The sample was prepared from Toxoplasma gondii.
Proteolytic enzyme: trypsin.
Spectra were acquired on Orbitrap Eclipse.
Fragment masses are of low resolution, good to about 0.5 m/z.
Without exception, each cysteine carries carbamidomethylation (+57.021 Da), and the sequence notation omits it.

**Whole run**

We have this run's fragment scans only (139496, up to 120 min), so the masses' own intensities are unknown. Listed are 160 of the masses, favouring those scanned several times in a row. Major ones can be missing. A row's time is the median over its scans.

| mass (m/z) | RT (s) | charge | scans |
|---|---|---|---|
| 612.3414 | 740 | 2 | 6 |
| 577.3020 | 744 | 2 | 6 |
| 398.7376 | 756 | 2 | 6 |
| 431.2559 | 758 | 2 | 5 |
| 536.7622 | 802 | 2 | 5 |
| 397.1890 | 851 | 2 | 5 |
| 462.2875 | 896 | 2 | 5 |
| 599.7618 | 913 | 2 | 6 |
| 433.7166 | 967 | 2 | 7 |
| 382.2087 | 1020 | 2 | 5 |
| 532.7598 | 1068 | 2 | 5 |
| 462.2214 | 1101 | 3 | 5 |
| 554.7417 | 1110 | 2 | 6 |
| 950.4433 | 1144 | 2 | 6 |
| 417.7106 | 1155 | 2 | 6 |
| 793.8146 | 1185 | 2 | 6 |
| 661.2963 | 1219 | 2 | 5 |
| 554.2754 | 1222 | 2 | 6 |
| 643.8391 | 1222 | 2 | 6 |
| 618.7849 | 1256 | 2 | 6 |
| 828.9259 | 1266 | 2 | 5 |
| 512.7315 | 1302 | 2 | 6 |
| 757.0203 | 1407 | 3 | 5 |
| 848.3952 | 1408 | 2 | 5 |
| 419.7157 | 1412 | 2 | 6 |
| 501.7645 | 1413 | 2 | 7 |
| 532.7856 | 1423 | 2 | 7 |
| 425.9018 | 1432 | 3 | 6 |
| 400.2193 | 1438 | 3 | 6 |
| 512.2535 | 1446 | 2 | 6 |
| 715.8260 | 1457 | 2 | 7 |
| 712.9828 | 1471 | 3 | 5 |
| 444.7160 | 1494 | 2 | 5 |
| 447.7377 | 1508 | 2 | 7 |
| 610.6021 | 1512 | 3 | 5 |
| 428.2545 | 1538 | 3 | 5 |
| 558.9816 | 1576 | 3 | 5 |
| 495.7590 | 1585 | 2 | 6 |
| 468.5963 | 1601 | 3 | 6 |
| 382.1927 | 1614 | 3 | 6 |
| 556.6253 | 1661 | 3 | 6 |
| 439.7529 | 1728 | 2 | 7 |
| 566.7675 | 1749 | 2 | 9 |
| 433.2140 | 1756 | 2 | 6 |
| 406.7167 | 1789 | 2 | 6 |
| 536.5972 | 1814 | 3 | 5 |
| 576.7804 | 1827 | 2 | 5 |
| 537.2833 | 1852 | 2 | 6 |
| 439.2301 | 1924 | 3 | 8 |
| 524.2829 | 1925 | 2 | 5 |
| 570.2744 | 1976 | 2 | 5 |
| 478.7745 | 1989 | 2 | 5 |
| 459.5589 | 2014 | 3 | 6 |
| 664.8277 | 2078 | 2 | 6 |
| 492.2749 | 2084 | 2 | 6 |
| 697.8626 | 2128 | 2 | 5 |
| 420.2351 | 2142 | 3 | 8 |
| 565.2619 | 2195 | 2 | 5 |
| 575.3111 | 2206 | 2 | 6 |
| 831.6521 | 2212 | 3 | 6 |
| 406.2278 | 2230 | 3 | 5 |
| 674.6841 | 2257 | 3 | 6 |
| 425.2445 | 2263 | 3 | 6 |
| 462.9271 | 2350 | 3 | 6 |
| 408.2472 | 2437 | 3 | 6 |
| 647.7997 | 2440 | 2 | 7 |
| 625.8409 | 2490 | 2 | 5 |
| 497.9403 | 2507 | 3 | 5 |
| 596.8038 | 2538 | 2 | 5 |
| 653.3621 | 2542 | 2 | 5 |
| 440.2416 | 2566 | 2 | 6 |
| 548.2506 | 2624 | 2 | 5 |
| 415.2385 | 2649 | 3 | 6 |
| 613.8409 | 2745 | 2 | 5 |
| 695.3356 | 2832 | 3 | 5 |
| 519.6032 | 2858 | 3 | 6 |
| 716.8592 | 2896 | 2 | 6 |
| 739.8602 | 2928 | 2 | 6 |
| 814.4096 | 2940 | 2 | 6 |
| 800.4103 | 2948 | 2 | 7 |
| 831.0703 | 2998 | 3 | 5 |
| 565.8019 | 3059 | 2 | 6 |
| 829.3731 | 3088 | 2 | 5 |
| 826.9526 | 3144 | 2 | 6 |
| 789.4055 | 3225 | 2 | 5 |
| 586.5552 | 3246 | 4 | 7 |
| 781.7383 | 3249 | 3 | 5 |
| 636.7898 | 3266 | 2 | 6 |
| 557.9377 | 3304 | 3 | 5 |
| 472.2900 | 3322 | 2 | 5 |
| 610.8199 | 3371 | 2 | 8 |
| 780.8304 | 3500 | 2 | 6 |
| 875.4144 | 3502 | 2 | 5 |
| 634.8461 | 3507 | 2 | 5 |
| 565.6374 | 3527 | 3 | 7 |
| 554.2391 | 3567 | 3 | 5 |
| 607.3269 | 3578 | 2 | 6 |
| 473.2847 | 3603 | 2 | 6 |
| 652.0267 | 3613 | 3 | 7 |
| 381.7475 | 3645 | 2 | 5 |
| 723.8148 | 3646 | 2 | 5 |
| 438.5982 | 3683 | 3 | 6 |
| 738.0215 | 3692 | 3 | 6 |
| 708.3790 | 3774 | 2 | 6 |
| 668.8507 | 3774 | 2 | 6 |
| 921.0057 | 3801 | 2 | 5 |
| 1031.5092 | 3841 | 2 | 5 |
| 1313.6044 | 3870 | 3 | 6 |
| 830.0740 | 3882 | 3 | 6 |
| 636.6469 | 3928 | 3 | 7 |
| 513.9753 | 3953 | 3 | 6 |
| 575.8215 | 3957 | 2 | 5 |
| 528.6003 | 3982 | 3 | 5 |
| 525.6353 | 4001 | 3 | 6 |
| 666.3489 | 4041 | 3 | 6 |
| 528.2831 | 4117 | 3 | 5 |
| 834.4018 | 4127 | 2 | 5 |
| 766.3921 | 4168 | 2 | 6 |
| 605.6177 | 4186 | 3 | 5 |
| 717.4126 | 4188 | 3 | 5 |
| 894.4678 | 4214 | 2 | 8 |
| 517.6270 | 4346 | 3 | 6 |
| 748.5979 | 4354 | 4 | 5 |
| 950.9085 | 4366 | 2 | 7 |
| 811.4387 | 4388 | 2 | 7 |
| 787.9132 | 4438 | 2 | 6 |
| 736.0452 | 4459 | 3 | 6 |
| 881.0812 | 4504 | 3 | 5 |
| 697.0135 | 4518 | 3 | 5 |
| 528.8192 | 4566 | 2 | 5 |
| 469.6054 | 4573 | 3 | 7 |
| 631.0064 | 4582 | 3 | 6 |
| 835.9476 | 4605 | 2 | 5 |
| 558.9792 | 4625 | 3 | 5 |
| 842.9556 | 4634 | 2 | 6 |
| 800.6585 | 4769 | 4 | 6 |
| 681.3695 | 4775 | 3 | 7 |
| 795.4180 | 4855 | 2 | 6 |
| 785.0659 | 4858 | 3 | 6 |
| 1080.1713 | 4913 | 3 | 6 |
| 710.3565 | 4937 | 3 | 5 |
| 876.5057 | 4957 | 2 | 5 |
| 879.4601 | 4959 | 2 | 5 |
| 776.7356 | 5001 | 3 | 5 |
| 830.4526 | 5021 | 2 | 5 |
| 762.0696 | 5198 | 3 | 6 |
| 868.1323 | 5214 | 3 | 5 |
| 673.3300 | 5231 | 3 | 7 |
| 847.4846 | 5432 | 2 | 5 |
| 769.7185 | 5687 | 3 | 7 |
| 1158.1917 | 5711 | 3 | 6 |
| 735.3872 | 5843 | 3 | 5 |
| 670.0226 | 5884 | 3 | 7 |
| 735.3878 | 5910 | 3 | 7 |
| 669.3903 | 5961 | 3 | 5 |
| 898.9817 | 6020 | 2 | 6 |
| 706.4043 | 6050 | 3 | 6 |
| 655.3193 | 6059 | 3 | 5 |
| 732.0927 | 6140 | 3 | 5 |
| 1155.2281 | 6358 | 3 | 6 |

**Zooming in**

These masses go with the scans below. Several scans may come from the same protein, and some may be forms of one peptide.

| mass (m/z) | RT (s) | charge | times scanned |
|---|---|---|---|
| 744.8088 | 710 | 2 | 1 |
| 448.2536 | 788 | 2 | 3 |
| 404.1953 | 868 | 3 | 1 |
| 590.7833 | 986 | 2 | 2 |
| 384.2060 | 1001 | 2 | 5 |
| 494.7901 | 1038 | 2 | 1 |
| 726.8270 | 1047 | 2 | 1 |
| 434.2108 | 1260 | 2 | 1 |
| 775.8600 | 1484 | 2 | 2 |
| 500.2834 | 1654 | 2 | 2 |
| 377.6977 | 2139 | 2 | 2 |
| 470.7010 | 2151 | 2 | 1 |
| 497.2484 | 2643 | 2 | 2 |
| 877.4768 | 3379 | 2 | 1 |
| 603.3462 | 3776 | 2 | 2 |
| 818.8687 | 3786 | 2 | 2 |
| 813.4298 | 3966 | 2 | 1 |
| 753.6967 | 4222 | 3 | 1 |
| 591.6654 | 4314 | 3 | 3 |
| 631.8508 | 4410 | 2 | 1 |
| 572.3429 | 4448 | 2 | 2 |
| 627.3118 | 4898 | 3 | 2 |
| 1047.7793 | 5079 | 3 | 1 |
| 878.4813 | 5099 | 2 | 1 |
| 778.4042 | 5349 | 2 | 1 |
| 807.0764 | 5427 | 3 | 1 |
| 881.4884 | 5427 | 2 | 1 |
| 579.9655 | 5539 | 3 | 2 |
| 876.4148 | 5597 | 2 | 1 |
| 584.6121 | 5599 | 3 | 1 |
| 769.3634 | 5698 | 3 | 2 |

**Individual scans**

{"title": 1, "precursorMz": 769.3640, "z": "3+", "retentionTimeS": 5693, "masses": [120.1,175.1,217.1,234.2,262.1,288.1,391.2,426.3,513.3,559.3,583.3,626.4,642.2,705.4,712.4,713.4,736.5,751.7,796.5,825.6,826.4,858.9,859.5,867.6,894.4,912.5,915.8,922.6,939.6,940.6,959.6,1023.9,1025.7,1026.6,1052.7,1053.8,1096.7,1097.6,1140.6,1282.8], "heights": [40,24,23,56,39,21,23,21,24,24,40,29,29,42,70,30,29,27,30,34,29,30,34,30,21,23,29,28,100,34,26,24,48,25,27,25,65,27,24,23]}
Fragment ions: nothing assigned
Likeliest peptide: no peptide assigned

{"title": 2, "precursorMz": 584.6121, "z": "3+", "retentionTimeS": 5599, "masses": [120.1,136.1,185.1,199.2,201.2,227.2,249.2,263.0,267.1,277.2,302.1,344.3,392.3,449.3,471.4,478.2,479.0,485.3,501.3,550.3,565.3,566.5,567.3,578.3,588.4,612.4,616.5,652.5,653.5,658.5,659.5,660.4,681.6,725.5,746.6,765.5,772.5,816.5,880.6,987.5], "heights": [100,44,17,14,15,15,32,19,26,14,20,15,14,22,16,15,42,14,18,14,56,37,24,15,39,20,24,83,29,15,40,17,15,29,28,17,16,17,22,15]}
Fragment ions: 565.3 y5; 652.5 y6; 765.5 y7; 880.6 y8; 277.2 b2; 392.3 b3; 578.3 b5; 725.5 b6; 987.5 b8; 485.3 b8-H2O^2; 249.2 a2; 120.1 imm(F); 136.1 imm(Y); 653.5 y6+i
Likeliest peptide: YLDDAFFDLSSAM[Oxidation]LK
Estimated confidence: confident
Source protein: Ankyrin repeat-containing protein (TGME49_216680, S8EQB0)

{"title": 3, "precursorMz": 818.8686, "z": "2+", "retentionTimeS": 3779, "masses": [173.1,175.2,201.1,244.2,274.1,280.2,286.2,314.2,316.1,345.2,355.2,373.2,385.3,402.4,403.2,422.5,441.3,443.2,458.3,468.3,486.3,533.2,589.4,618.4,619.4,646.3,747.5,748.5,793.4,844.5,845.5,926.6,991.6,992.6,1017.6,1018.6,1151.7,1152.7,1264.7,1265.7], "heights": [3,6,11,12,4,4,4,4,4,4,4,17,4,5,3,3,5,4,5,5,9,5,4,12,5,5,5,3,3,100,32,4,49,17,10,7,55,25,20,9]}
Fragment ions: 175.2 y1; 402.4 y3; 618.4 y5; 747.5 y6; 844.5 y7; 991.6 y8; 1151.7 y9; 1264.7 y10; 173.1 b2; 244.2 b3; 373.2 b4; 486.3 b5; 646.3 b6; 793.4 b7; 385.3 y3-NH3; 355.2 b4-H2O; 468.3 b5-H2O; 345.2 a4; 458.3 a5; 619.4 y5+i; 845.5 y7+i; 992.6 y8+i; 1152.7 y9+i; 1265.7 y10+i
Likeliest peptide: GDAELCFPESENLR
Estimated confidence: confident
Source protein: Transmembrane protein (TGME49_232260, A0A125YGI5)

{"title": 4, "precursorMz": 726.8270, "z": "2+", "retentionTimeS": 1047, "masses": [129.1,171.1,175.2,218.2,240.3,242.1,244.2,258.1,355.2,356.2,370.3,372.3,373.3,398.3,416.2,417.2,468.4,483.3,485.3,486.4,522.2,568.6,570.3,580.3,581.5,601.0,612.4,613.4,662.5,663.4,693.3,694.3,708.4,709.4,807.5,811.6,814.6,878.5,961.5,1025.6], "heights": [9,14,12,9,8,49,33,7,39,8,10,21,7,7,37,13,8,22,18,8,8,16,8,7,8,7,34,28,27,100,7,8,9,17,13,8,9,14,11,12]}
Fragment ions: 175.2 y1; 693.3 y5; 807.5 y6; 878.5 y7; 1025.6 y8; 171.1 b2
Likeliest peptide: VAEQM[Oxidation]ANEM[Oxidation]LER
Estimated confidence: probable
Source protein: SF-assemblin/beta giardin protein (TGME49_205670, A0A125YS14)

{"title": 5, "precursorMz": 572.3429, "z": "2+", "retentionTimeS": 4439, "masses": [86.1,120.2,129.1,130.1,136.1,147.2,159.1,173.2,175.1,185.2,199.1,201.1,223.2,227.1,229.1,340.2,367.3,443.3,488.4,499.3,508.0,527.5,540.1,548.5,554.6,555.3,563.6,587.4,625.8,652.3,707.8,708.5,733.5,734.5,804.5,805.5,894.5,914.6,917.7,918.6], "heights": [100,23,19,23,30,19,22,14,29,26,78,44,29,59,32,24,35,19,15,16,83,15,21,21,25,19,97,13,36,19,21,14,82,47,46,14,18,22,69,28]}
Fragment ions: 147.2 y1; 733.5 y6; 367.3 y6^2; 804.5 y7; 917.7 y8; 227.1 b2; 340.2 b3; 129.1 y1-H2O; 130.1 y1-NH3; 199.1 a2; 563.6 precursor-H2O^2; 120.2 imm(F); 734.5 y6+i; 805.5 y7+i; 918.6 y8+i
Likeliest peptide: LLLAPFDQVK
Estimated confidence: confident
Source protein: Carrier superfamily protein (TGME49_218770, S8EQX7)

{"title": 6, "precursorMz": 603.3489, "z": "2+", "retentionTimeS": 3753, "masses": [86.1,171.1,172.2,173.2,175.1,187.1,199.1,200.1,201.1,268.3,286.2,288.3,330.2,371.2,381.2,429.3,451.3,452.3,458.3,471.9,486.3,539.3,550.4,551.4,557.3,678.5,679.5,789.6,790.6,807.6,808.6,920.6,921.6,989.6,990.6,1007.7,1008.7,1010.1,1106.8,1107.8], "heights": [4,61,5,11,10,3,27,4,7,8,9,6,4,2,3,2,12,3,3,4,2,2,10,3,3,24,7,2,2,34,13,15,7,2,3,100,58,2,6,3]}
Fragment ions: 175.1 y1; 288.3 y2; 451.3 y3; 550.4 y4; 678.5 y5; 807.6 y6; 920.6 y7; 1007.7 y8; 1106.8 y9; 199.1 b2; 286.2 b3; 789.6 y6-H2O; 790.6 y6-NH3; 989.6 y8-H2O; 990.6 y8-NH3; 268.3 b3-H2O; 381.2 b4-H2O; 171.1 a2; 86.1 imm(L/I); 452.3 y3+i; 551.4 y4+i; 679.5 y5+i; 808.6 y6+i; 921.6 y7+i; 1008.7 y8+i; 1107.8 y9+i
Likeliest peptide: VVSLEQVYIR
Estimated confidence: confident
Source protein: Small nuclear ribonucleoprotein Sm D3 (TGME49_309740, A0A125YS35)

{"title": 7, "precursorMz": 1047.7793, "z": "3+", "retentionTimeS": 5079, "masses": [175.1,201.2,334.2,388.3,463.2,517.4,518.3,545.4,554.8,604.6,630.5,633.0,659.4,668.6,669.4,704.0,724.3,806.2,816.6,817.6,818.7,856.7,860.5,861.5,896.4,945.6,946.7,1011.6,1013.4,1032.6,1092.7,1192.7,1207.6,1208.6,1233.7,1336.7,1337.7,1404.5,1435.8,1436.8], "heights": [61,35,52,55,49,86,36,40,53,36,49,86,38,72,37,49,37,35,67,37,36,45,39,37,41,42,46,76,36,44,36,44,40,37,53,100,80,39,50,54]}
Fragment ions: nothing assigned
Likeliest peptide: no peptide assigned

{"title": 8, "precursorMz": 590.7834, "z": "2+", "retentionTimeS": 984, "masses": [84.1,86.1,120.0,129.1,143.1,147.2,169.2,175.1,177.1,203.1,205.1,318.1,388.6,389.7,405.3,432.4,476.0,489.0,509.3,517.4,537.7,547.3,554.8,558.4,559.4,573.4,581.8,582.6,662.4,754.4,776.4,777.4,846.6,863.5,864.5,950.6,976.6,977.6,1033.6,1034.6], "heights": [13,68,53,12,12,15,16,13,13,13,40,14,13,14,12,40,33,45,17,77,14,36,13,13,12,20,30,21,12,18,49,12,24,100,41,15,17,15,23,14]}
Fragment ions: 147.2 y1; 432.4 y3; 547.3 y4; 662.4 y5; 776.4 y6; 863.5 y7; 976.6 y8; 489.0 y8^2; 1033.6 y9; 517.4 y9^2; 205.1 b2; 318.1 b3; 405.3 b4; 129.1 y1-H2O; 177.1 a2; 581.8 precursor-H2O^2; 86.1 imm(L/I); 777.4 y6+i; 864.5 y7+i
Likeliest peptide: FGLSNDDREK
Estimated confidence: confident
Source protein: Ankyrin repeat-containing protein (TGME49_216680, S8EQB0)

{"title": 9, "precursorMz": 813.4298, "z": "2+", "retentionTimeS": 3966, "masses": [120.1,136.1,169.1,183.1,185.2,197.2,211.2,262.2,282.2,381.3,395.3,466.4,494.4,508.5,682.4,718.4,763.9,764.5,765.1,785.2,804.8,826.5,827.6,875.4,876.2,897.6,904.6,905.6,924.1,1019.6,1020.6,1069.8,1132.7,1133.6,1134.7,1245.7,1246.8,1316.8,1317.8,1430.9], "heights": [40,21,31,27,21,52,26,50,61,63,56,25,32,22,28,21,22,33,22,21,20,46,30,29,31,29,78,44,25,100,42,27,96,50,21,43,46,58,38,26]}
Fragment ions: 262.2 y2; 718.4 y6; 904.6 y8; 1019.6 y9; 1132.7 y10; 1245.7 y11; 1316.8 y12; 763.9 y14^2; 197.2 b2; 381.3 b4; 494.4 b5; 169.1 a2; 466.4 a5; 804.8 precursor-H2O^2; 905.6 y8+i; 1020.6 y9+i; 1133.6 y10+i; 1317.8 y12+i
Likeliest peptide: VPIALLDGEQVNDSR
Estimated confidence: confident
Source protein: Glutathione S-transferase, N-terminal domain-containing protein (TGME49_249630, S8EVR1)

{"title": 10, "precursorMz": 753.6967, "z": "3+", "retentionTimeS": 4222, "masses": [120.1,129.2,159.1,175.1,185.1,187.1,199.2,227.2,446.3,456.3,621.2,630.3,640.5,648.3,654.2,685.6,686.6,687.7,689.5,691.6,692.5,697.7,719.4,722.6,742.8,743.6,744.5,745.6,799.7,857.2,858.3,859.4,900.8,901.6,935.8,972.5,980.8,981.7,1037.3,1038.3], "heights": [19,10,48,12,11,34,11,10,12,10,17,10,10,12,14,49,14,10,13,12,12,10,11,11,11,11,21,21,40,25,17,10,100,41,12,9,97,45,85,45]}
Fragment ions: 175.1 y1; 456.3 y4; 745.6 y6; 621.2 y10^2; 685.6 y11^2; 742.8 y12^2; 799.7 y13^2; 857.2 y14^2; 900.8 y15^2; 980.8 y16^2; 654.2 y16^3; 1037.3 y17^2; 187.1 b2; 692.5 b12-H2O^2; 159.1 a2
Likeliest peptide: SVLCSDLDERPELCEALPR
Estimated confidence: confident
Source protein: Uncharacterized protein (TGME49_294890, A0A125YHC1)

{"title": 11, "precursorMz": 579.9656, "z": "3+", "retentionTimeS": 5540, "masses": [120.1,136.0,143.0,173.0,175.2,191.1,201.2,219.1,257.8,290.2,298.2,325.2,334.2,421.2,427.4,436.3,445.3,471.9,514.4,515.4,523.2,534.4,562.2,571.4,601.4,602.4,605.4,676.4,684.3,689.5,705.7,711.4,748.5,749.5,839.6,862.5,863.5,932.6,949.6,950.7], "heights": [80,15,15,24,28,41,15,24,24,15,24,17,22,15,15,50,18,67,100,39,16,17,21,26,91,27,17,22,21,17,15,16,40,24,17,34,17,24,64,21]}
Fragment ions: 175.2 y1; 514.4 y4; 257.8 y4^2; 601.4 y5; 748.5 y6; 862.5 y7; 949.6 y8; 219.1 b2; 334.2 b3; 421.2 b4; 534.4 b5; 605.4 b6; 676.4 b7; 201.2 b2-H2O; 191.1 a2; 120.1 imm(F); 515.4 y4+i; 602.4 y5+i; 749.5 y6+i; 863.5 y7+i; 950.7 y8+i
Likeliest peptide: AFDSIAALSNFSPLER
Estimated confidence: confident
Source protein: Glutathione S-transferase, N-terminal domain-containing protein (TGME49_249630, S8EVR1)

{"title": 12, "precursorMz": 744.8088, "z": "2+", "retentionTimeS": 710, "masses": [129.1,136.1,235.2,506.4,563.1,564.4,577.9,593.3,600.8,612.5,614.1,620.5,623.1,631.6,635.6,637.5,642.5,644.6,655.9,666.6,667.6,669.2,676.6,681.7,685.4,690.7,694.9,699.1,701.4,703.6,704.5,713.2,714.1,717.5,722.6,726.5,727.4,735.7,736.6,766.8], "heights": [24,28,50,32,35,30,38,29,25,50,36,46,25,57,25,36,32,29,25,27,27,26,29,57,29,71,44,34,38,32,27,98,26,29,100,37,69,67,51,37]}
Fragment ions: 129.1 y1-H2O; 235.2 a2; 735.7 precursor-H2O^2
Likeliest peptide: YVCGQSNEQM[Oxidation]EK
Estimated confidence: possible
Source protein: 6-phosphogluconate dehydrogenase, decarboxylating (TGRH88_057570, A0A7J6JTS2), if the peptide is right

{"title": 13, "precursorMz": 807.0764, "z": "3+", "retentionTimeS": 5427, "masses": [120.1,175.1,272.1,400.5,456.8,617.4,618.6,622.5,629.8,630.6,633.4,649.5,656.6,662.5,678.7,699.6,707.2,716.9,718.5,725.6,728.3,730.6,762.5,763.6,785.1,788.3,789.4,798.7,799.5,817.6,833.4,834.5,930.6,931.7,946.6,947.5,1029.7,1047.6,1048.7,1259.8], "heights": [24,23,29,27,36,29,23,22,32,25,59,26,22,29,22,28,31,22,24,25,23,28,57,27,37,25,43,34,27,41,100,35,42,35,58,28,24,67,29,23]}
Fragment ions: nothing assigned
Likeliest peptide: unidentified

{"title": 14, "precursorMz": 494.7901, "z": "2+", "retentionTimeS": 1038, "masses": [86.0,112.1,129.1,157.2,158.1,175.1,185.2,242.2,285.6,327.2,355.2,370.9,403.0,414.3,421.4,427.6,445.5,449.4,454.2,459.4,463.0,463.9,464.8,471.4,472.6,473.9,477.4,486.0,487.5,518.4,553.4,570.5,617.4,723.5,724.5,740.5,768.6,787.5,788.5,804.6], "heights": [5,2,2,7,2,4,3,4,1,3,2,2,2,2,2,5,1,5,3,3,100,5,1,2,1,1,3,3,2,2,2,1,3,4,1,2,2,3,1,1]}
Fragment ions: 175.1 y1; 403.0 y7^2; 459.4 y8^2; 185.2 b2; 242.2 b3; 355.2 b4; 454.2 b5; 617.4 y5-NH3; 787.5 y7-NH3; 327.2 a4; 486.0 precursor-H2O^2; 86.0 imm(L/I); 788.5 y7-NH3+i
Likeliest peptide: ALGLVGM[Oxidation]RR
Estimated confidence: probable
Source protein: Small nuclear ribonucleoprotein Sm D3 (TGME49_309740, A0A125YS35)

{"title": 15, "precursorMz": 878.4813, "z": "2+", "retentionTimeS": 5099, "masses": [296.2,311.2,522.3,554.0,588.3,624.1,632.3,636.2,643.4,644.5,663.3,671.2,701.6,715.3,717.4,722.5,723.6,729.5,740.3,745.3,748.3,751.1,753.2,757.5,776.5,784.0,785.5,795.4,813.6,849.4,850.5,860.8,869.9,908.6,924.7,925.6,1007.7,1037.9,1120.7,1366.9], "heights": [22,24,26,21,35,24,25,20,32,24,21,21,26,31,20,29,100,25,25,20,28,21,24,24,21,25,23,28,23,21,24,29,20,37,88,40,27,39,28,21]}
Fragment ions: 643.4 y5; 924.7 y8; 1037.9 y9; 723.6 y13^2; 311.2 b3; 588.3 b6-H2O; 701.6 b7-H2O; 869.9 precursor-H2O^2; 925.6 y8+i
Likeliest peptide: [Gln->pyro-Glu]-QAQPPTLLPALPHSFR
Estimated confidence: probable
Source protein: Transmembrane protein (TGME49_232260, A0A125YGI5)

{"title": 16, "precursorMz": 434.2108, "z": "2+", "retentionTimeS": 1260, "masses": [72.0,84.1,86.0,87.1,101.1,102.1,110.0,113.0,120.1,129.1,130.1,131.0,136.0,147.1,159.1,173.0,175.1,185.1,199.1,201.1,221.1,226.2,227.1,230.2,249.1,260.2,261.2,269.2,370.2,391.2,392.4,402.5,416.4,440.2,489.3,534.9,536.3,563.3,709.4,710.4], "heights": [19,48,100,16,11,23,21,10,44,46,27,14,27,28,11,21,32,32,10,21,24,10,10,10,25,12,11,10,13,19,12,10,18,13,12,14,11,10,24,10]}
Fragment ions: nothing assigned
Likeliest peptide: no reliable match

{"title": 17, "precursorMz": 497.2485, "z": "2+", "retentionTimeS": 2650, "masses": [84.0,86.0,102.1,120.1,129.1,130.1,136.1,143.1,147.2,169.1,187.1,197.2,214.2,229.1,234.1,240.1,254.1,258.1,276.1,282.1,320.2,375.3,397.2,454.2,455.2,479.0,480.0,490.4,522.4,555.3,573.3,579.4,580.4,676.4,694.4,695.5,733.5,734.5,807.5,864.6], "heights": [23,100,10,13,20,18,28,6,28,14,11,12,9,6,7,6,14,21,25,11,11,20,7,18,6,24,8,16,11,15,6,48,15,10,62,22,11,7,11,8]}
Fragment ions: 147.2 y1; 276.1 y2; 375.3 y3; 522.4 y4; 579.4 y5; 694.4 y6; 807.5 y7; 864.6 y8; 187.1 b2; 129.1 y1-H2O; 258.1 y2-H2O; 676.4 y6-H2O; 169.1 b2-H2O; 282.1 b3-H2O; 397.2 b4-H2O; 454.2 b5-H2O; 102.1 a1; 86.0 imm(L/I); 120.1 imm(F); 455.2 b5-H2O+i; 580.4 y5+i; 695.5 y6+i
Likeliest peptide: EGLDGFVEK
Estimated confidence: confident
Source protein: Ankyrin repeat-containing protein (TGME49_216680, S8EQB0)

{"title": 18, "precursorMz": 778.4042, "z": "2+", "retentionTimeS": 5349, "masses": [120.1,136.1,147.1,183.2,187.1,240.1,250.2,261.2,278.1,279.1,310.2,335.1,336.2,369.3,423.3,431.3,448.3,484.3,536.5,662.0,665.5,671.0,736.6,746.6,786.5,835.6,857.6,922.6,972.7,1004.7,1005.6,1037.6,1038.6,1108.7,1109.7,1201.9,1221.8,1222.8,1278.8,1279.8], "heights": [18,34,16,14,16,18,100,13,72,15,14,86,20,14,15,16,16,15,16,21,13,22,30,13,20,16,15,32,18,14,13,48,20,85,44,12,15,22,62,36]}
Fragment ions: 147.1 y1; 310.2 y2; 423.3 y3; 536.5 y4; 665.5 y5; 736.6 y6; 835.6 y7; 922.6 y8; 1037.6 y9; 1108.7 y10; 1221.8 y11; 1278.8 y12; 278.1 b2; 335.1 b3; 448.3 b4; 261.2 b2-NH3; 431.3 b4-NH3; 250.2 a2; 136.1 imm(Y); 1038.6 y9+i; 1109.7 y10+i; 1279.8 y12+i
Likeliest peptide: NYGLADSVAEILYK
Estimated confidence: confident
Source protein: Ankyrin repeat-containing protein (TGME49_216680, S8EQB0)

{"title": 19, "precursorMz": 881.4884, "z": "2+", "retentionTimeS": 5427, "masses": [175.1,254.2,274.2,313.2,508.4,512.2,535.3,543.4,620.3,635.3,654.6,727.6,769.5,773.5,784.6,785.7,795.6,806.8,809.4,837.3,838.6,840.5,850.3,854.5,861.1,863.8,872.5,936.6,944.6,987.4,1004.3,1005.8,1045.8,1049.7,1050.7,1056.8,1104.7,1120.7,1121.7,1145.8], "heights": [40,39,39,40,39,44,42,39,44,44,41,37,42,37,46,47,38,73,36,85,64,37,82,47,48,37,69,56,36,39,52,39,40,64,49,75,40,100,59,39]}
Fragment ions: 508.4 y4; 837.3 y7; 936.6 y8; 1049.7 y9; 1120.7 y10; 313.2 b3; 543.4 b5; 872.5 precursor-H2O^2; 1050.7 y9+i; 1121.7 y10+i
Likeliest peptide: LAQETVALVSELM[Oxidation]TLK
Estimated confidence: probable
Source protein: SF-assemblin/beta giardin protein (TGME49_205670, A0A125YS14)

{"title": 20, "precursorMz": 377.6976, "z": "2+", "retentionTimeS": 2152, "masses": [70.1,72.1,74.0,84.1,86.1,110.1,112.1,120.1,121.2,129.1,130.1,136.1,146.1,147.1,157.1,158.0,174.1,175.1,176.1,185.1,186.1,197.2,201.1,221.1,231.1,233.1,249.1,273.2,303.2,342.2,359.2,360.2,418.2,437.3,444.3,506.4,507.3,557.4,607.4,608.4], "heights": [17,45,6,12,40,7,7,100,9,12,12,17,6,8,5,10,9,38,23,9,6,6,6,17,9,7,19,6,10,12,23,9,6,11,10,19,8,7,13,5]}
Fragment ions: nothing assigned
Likeliest peptide: unidentified

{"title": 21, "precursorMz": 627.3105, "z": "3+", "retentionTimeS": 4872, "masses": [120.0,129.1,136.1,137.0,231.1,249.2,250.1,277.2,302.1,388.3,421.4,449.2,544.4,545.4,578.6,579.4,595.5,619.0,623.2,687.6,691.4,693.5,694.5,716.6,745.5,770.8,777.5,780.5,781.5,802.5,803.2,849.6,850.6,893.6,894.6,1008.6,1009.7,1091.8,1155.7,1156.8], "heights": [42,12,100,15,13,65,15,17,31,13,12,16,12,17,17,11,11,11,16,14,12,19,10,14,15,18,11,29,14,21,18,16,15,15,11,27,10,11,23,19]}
Relative to scan 2, this peptide measures about 128.10 Da heavier. The peaks in common include that scan's b2. Moved by the same mass: that scan's y5 to 693.5 (y6 here), y6 to 780.5 (y7 here), y7 to 893.6 (y8 here), y8 to 1008.6 (y9 here).
Fragment ions: 388.3 y3; 693.5 y6; 780.5 y7; 893.6 y8; 1008.6 y9; 1155.7 y10; 578.6 y10^2; 687.6 y12^2; 802.5 y14^2; 277.2 b2; 249.2 a2; 120.0 imm(F); 136.1 imm(Y); 694.5 y6+i; 781.5 y7+i; 1009.7 y9+i; 1156.8 y10+i
Likeliest peptide: YLDDAFFDLSSAM[Oxidation]LKK
Estimated confidence: confident
Source protein: Ankyrin repeat-containing protein (TGME49_216680, S8EQB0)

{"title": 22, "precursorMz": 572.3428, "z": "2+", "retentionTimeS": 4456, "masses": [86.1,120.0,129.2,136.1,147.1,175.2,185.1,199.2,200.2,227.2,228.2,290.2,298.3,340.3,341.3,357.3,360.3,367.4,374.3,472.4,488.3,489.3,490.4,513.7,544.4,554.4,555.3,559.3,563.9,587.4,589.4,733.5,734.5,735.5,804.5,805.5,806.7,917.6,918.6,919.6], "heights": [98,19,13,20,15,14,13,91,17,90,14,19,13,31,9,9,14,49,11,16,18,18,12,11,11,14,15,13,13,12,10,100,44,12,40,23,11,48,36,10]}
Same precursor as scan 5 and at about the same time. The peaks in common include scan 5's b2, b3, y1, y6, y6^2, y7 and y8.
Fragment ions: 147.1 y1; 374.3 y3; 489.3 y4; 733.5 y6; 367.4 y6^2; 804.5 y7; 917.6 y8; 227.2 b2; 340.3 b3; 129.2 y1-H2O; 357.3 y3-NH3; 199.2 a2; 120.0 imm(F); 734.5 y6+i; 805.5 y7+i; 918.6 y8+i
Likeliest peptide: LLLAPFDQVK
Estimated confidence: confident
Source protein: Carrier superfamily protein (TGME49_218770, S8EQX7)

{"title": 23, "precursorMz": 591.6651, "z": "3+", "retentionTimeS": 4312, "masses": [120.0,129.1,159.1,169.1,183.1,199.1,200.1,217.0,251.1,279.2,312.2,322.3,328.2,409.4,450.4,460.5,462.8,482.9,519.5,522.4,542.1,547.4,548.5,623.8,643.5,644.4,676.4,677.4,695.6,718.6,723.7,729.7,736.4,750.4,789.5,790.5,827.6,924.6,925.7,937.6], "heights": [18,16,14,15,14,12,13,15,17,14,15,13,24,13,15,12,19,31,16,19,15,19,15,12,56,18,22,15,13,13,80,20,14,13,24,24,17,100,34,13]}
Against scan 15, the neutral mass is about 17.03 Da heavier. Shared peaks include scan 15's y5, y8 and y13^2. Moved by the same mass: scan 15's b3 to 328.2.
Fragment ions: 322.3 y2; 409.4 y3; 643.5 y5; 827.6 y7; 924.6 y8; 462.8 y8^2; 519.5 y9^2; 450.4 y12^3; 723.7 y13^2; 482.9 y13^3; 200.1 b2; 328.2 b3; 522.4 b5; 736.4 b7; 644.4 y5+i; 925.7 y8+i
Likeliest peptide: QAQPPTLLPALPHSFR
Estimated confidence: confident
Source protein: Transmembrane protein (TGME49_232260, A0A125YGI5)

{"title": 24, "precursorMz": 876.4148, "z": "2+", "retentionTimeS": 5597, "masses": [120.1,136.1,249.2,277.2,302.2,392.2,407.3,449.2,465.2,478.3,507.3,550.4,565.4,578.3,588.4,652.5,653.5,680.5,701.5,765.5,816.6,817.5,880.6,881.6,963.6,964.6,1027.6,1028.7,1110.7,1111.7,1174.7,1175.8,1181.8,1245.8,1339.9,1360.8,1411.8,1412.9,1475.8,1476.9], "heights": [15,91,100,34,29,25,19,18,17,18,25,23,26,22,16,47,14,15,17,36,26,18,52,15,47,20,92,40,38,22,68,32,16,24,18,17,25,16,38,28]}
The same neutral mass as scan 2, at another charge and at about the same time. Shared peaks include scan 2's b2, b3, b5, y5, y6, y7 and y8.
Fragment ions: 407.3 y3; 478.3 y4; 565.4 y5; 652.5 y6; 765.5 y7; 880.6 y8; 1027.6 y9; 1174.7 y10; 1245.8 y11; 1360.8 y12; 1475.8 y13; 277.2 b2; 392.2 b3; 507.3 b4; 578.3 b5; 249.2 a2; 550.4 a5; 120.1 imm(F); 653.5 y6+i; 881.6 y8+i; 1028.7 y9+i; 1175.8 y10+i; 1476.9 y13+i
Likeliest peptide: YLDDAFFDLSSAM[Oxidation]LK
Estimated confidence: confident
Source protein: Ankyrin repeat-containing protein (TGME49_216680, S8EQB0)

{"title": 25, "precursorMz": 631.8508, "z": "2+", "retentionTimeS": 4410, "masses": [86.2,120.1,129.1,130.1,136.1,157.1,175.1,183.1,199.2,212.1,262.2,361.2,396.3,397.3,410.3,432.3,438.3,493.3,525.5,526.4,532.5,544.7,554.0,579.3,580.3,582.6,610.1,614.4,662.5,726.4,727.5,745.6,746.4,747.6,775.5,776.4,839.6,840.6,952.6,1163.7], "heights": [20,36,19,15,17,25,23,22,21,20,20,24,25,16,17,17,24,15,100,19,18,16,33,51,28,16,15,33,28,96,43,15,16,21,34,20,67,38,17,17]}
Fragment ions: 175.1 y1; 262.2 y2; 361.2 y3; 432.3 y4; 579.3 y5; 726.4 y6; 839.6 y7; 952.6 y8; 525.5 y9^2; 554.0 y10^2; 1163.7 y11; 582.6 y11^2; 157.1 b2; 129.1 a2; 396.3 a5; 86.2 imm(L/I); 120.1 imm(F); 727.5 y6+i; 840.6 y7+i
Likeliest peptide: VGGPLLM[Oxidation]FAVSR
Estimated confidence: confident
Source protein: Glutathione S-transferase, N-terminal domain-containing protein (TGME49_249630, S8EVR1)

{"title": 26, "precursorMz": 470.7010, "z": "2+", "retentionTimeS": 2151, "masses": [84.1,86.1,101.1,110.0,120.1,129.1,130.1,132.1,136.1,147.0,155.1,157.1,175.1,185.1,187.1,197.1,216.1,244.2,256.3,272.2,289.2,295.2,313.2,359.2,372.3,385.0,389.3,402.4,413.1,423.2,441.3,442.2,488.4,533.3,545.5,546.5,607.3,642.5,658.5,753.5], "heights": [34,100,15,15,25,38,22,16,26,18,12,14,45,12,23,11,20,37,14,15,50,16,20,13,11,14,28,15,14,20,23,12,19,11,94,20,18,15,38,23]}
Fragment ions: nothing assigned
Likeliest peptide: none found

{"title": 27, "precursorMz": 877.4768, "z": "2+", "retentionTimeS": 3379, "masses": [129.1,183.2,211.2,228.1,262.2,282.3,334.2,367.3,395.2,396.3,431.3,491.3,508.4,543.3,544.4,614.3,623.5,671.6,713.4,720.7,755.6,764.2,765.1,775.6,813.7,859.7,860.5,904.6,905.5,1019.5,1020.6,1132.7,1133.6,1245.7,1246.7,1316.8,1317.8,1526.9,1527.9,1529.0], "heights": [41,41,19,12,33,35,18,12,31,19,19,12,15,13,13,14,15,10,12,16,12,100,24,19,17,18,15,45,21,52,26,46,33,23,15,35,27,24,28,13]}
Against scan 9, this peptide measures about 128.09 Da heavier. Shared peaks include scan 9's y2, y8, y9, y10, y11, y12 and y14^2.
Fragment ions: 262.2 y2; 491.3 y4; 904.6 y8; 1019.5 y9; 1132.7 y10; 1245.7 y11; 1316.8 y12; 1526.9 y14; 764.2 y14^2; 813.7 y15^2; 211.2 b2-NH3; 623.5 y11^2 or b12-H2O^2; 905.5 y8+i; 1020.6 y9+i; 1133.6 y10+i; 1246.7 y11+i; 1317.8 y12+i; 1527.9 y14+i
Likeliest peptide: KVPIALLDGEQVNDSR
Estimated confidence: confident
Source protein: Glutathione S-transferase, N-terminal domain-containing protein (TGME49_249630, S8EVR1)

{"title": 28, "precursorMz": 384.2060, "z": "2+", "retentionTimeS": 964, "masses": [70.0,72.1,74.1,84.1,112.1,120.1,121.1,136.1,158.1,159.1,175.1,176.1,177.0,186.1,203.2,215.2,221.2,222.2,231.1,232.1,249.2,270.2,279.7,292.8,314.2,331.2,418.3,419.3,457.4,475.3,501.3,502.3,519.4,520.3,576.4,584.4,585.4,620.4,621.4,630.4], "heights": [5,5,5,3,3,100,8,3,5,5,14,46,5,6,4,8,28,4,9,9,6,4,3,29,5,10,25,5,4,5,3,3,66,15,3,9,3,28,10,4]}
Fragment ions: 175.1 y1; 232.1 y2; 331.2 y3; 418.3 y4; 519.4 y5; 620.4 y6; 249.2 b2; 158.1 y1-NH3; 215.2 y2-NH3; 314.2 y3-NH3; 501.3 y5-H2O; 502.3 y5-NH3; 231.1 b2-H2O; 221.2 a2; 72.1 imm(V); 520.3 y5+i; 621.4 y6+i
Likeliest peptide: FTTSVGR
Estimated confidence: confident
Source protein: 40S ribosomal protein S30 (RPS30, A0A125YL32)

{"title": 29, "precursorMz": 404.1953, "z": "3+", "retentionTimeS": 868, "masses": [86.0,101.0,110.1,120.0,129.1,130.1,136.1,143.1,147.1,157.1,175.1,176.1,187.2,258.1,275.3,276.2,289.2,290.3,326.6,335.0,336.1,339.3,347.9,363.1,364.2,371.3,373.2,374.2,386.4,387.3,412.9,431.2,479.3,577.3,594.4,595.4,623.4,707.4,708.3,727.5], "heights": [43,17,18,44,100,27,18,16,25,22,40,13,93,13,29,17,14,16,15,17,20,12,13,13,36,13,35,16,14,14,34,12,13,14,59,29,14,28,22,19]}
Fragment ions: 175.1 y1; 289.2 y3; 336.1 y6^2; 727.5 y7; 364.2 y7^2; 412.9 y8^2; 387.3 b5; 157.1 y1-H2O; 110.1 imm(H); 120.0 imm(F)
Likeliest peptide: NSGGAPGPFHGGR
Estimated confidence: probable
Source protein: Glutathione S-transferase, N-terminal domain-containing protein (TGME49_249630, S8EVR1)

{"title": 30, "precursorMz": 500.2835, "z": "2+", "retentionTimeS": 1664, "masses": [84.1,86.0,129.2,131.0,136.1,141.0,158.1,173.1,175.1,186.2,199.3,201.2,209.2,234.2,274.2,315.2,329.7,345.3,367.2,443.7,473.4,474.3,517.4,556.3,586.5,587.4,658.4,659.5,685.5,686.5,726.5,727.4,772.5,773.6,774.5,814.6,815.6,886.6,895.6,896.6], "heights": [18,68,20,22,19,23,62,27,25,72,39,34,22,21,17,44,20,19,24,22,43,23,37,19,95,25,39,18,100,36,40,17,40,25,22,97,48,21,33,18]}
Fragment ions: 175.1 y1; 274.2 y2; 345.3 y3; 473.4 y4; 586.5 y5; 685.5 y6; 814.6 y7; 443.7 y8^2; 186.2 b2; 315.2 b3; 726.5 b7; 158.1 a2; 86.0 imm(L/I); 587.4 y5+i; 686.5 y6+i; 727.4 b7+i; 815.6 y7+i
Likeliest peptide: NAEVLQAVR
Estimated confidence: confident
Source protein: Glutathione S-transferase, N-terminal domain-containing protein (TGME49_249630, S8EVR1)

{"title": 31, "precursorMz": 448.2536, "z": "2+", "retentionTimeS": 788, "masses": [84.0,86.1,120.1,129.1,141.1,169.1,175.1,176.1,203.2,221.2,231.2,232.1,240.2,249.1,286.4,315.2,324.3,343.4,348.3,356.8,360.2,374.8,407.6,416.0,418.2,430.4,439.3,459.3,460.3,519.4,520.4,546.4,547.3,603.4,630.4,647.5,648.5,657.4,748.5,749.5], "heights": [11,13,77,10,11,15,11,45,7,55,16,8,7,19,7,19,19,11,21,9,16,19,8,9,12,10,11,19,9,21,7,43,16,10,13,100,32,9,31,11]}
Compared with scan 28, this peptide measures about 128.10 Da heavier. The peaks in common include that scan's b2. Moved by the same mass: scan 28's y2 to 360.2 (y3 here), y3 to 459.3 (y4 here), y4 to 546.4 (y5 here), y5 to 647.5 (y6 here), y6 to 748.5 (y7 here).
Fragment ions: 360.2 y3; 459.3 y4; 546.4 y5; 647.5 y6; 324.3 y6^2; 748.5 y7; 374.8 y7^2; 249.1 b2; 129.1 y1-H2O; 286.4 y2-NH3; 630.4 y6-NH3; 231.2 b2-H2O; 221.2 a2; 439.3 precursor-H2O^2; 547.3 y5+i; 648.5 y6+i
Likeliest peptide: FTTSVGRK
Estimated confidence: confident
Source protein: 40S ribosomal protein S30 (RPS30, A0A125YL32)

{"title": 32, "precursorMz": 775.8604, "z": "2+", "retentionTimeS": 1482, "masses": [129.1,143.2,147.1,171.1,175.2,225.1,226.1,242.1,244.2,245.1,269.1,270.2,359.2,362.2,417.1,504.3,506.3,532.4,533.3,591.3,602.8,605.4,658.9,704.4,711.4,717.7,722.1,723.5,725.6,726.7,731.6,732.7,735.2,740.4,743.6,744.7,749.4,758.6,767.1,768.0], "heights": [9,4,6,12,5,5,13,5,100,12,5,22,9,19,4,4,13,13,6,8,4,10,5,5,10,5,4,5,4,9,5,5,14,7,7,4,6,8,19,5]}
Fragment ions: 175.2 y1; 504.3 y4; 591.3 y5; 704.4 y6; 767.1 precursor-H2O^2
Likeliest peptide: QAEQEM[Oxidation]NLSEVTR
Estimated confidence: probable
Source protein: Ankyrin repeat-containing protein (TGME49_216680, S8EQB0)

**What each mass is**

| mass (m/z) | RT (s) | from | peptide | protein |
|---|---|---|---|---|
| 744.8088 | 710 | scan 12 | YVCGQSNEQM[Oxidation]EK (uncertain) | 6-phosphogluconate dehydrogenase, decarboxylating (A0A7J6JTS2), if the peptide is right |
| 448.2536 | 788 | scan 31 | FTTSVGRK | RPS30 |
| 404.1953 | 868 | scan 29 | NSGGAPGPFHGGR | Glutathione S-transferase, N-terminal domain-containing protein (S8EVR1) |
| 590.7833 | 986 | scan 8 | FGLSNDDREK | Ankyrin repeat-containing protein (S8EQB0) |
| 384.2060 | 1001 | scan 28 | FTTSVGR | RPS30 |
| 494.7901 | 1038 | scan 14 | ALGLVGM[Oxidation]RR | Small nuclear ribonucleoprotein Sm D3 (A0A125YS35) |
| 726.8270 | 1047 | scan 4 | VAEQM[Oxidation]ANEM[Oxidation]LER | SF-assemblin/beta giardin protein (A0A125YS14) |
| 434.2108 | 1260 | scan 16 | no label | - |
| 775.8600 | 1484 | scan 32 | QAEQEM[Oxidation]NLSEVTR | Ankyrin repeat-containing protein (S8EQB0) |
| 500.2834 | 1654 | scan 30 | NAEVLQAVR | Glutathione S-transferase, N-terminal domain-containing protein (S8EVR1) |
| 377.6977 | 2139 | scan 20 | no label | - |
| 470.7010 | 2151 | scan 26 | no label | - |
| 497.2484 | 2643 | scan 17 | EGLDGFVEK | Ankyrin repeat-containing protein (S8EQB0) |
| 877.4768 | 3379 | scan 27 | KVPIALLDGEQVNDSR | Glutathione S-transferase, N-terminal domain-containing protein (S8EVR1) |
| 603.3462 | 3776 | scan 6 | VVSLEQVYIR | Small nuclear ribonucleoprotein Sm D3 (A0A125YS35) |
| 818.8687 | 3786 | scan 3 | GDAELCFPESENLR | Transmembrane protein (A0A125YGI5) |
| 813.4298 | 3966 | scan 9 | VPIALLDGEQVNDSR | Glutathione S-transferase, N-terminal domain-containing protein (S8EVR1) |
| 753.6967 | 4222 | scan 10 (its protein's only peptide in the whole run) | SVLCSDLDERPELCEALPR | Uncharacterized protein (A0A125YHC1) (rests on one peptide) |
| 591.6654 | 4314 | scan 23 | QAQPPTLLPALPHSFR | Transmembrane protein (A0A125YGI5) |
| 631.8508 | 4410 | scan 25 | VGGPLLM[Oxidation]FAVSR | Glutathione S-transferase, N-terminal domain-containing protein (S8EVR1) |
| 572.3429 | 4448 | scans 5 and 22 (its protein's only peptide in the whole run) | LLLAPFDQVK | Carrier superfamily protein (S8EQX7) (rests on one peptide) |
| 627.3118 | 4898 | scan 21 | YLDDAFFDLSSAM[Oxidation]LKK | Ankyrin repeat-containing protein (S8EQB0) |
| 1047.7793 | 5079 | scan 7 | no label | - |
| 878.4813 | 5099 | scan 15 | [Gln->pyro-Glu]-QAQPPTLLPALPHSFR | Transmembrane protein (A0A125YGI5) |
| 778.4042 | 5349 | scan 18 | NYGLADSVAEILYK | Ankyrin repeat-containing protein (S8EQB0) |
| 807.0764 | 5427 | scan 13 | no label | - |
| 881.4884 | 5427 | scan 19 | LAQETVALVSELM[Oxidation]TLK | SF-assemblin/beta giardin protein (A0A125YS14) |
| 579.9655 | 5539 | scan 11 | AFDSIAALSNFSPLER | Glutathione S-transferase, N-terminal domain-containing protein (S8EVR1) |
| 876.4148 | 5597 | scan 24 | YLDDAFFDLSSAM[Oxidation]LK | Ankyrin repeat-containing protein (S8EQB0) |
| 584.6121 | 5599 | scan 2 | YLDDAFFDLSSAM[Oxidation]LK | Ankyrin repeat-containing protein (S8EQB0) |
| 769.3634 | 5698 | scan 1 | no label | - |

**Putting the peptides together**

- Scans 2, 8, 17, 18, 21, 24 and 32: 6 peptides of Ankyrin repeat-containing protein (TGME49_216680, S8EQB0). These scans cover residues 215-223, 273-285, 289-302 and 307-332 of its 397 residues.
- Scans 3, 15 and 23: 2 peptides of Transmembrane protein (TGME49_232260, A0A125YGI5). These scans cover residues 110-125 and 233-246 of its 306 residues.
- Scans 4 and 19: 2 peptides of SF-assemblin/beta giardin protein (TGME49_205670, A0A125YS14). These scans cover residues 82-93 and 134-149 of its 262 residues.
- Scans 6 and 14: 2 peptides of Small nuclear ribonucleoprotein Sm D3 (TGME49_309740, A0A125YS35). These scans cover residues 56-65 and 96-104 of its 131 residues.
- Scans 9, 11, 25, 27, 29 and 30: 6 peptides of Glutathione S-transferase, N-terminal domain-containing protein (TGME49_249630, S8EVR1). These scans cover residues 249-264, 321-336, 341-352, 380-392 and 410-418 of its 438 residues.
- Scans 28 and 31: 2 peptides of 40S ribosomal protein S30 (RPS30, A0A125YL32). These scans cover residues 44-51 of its 59 residues.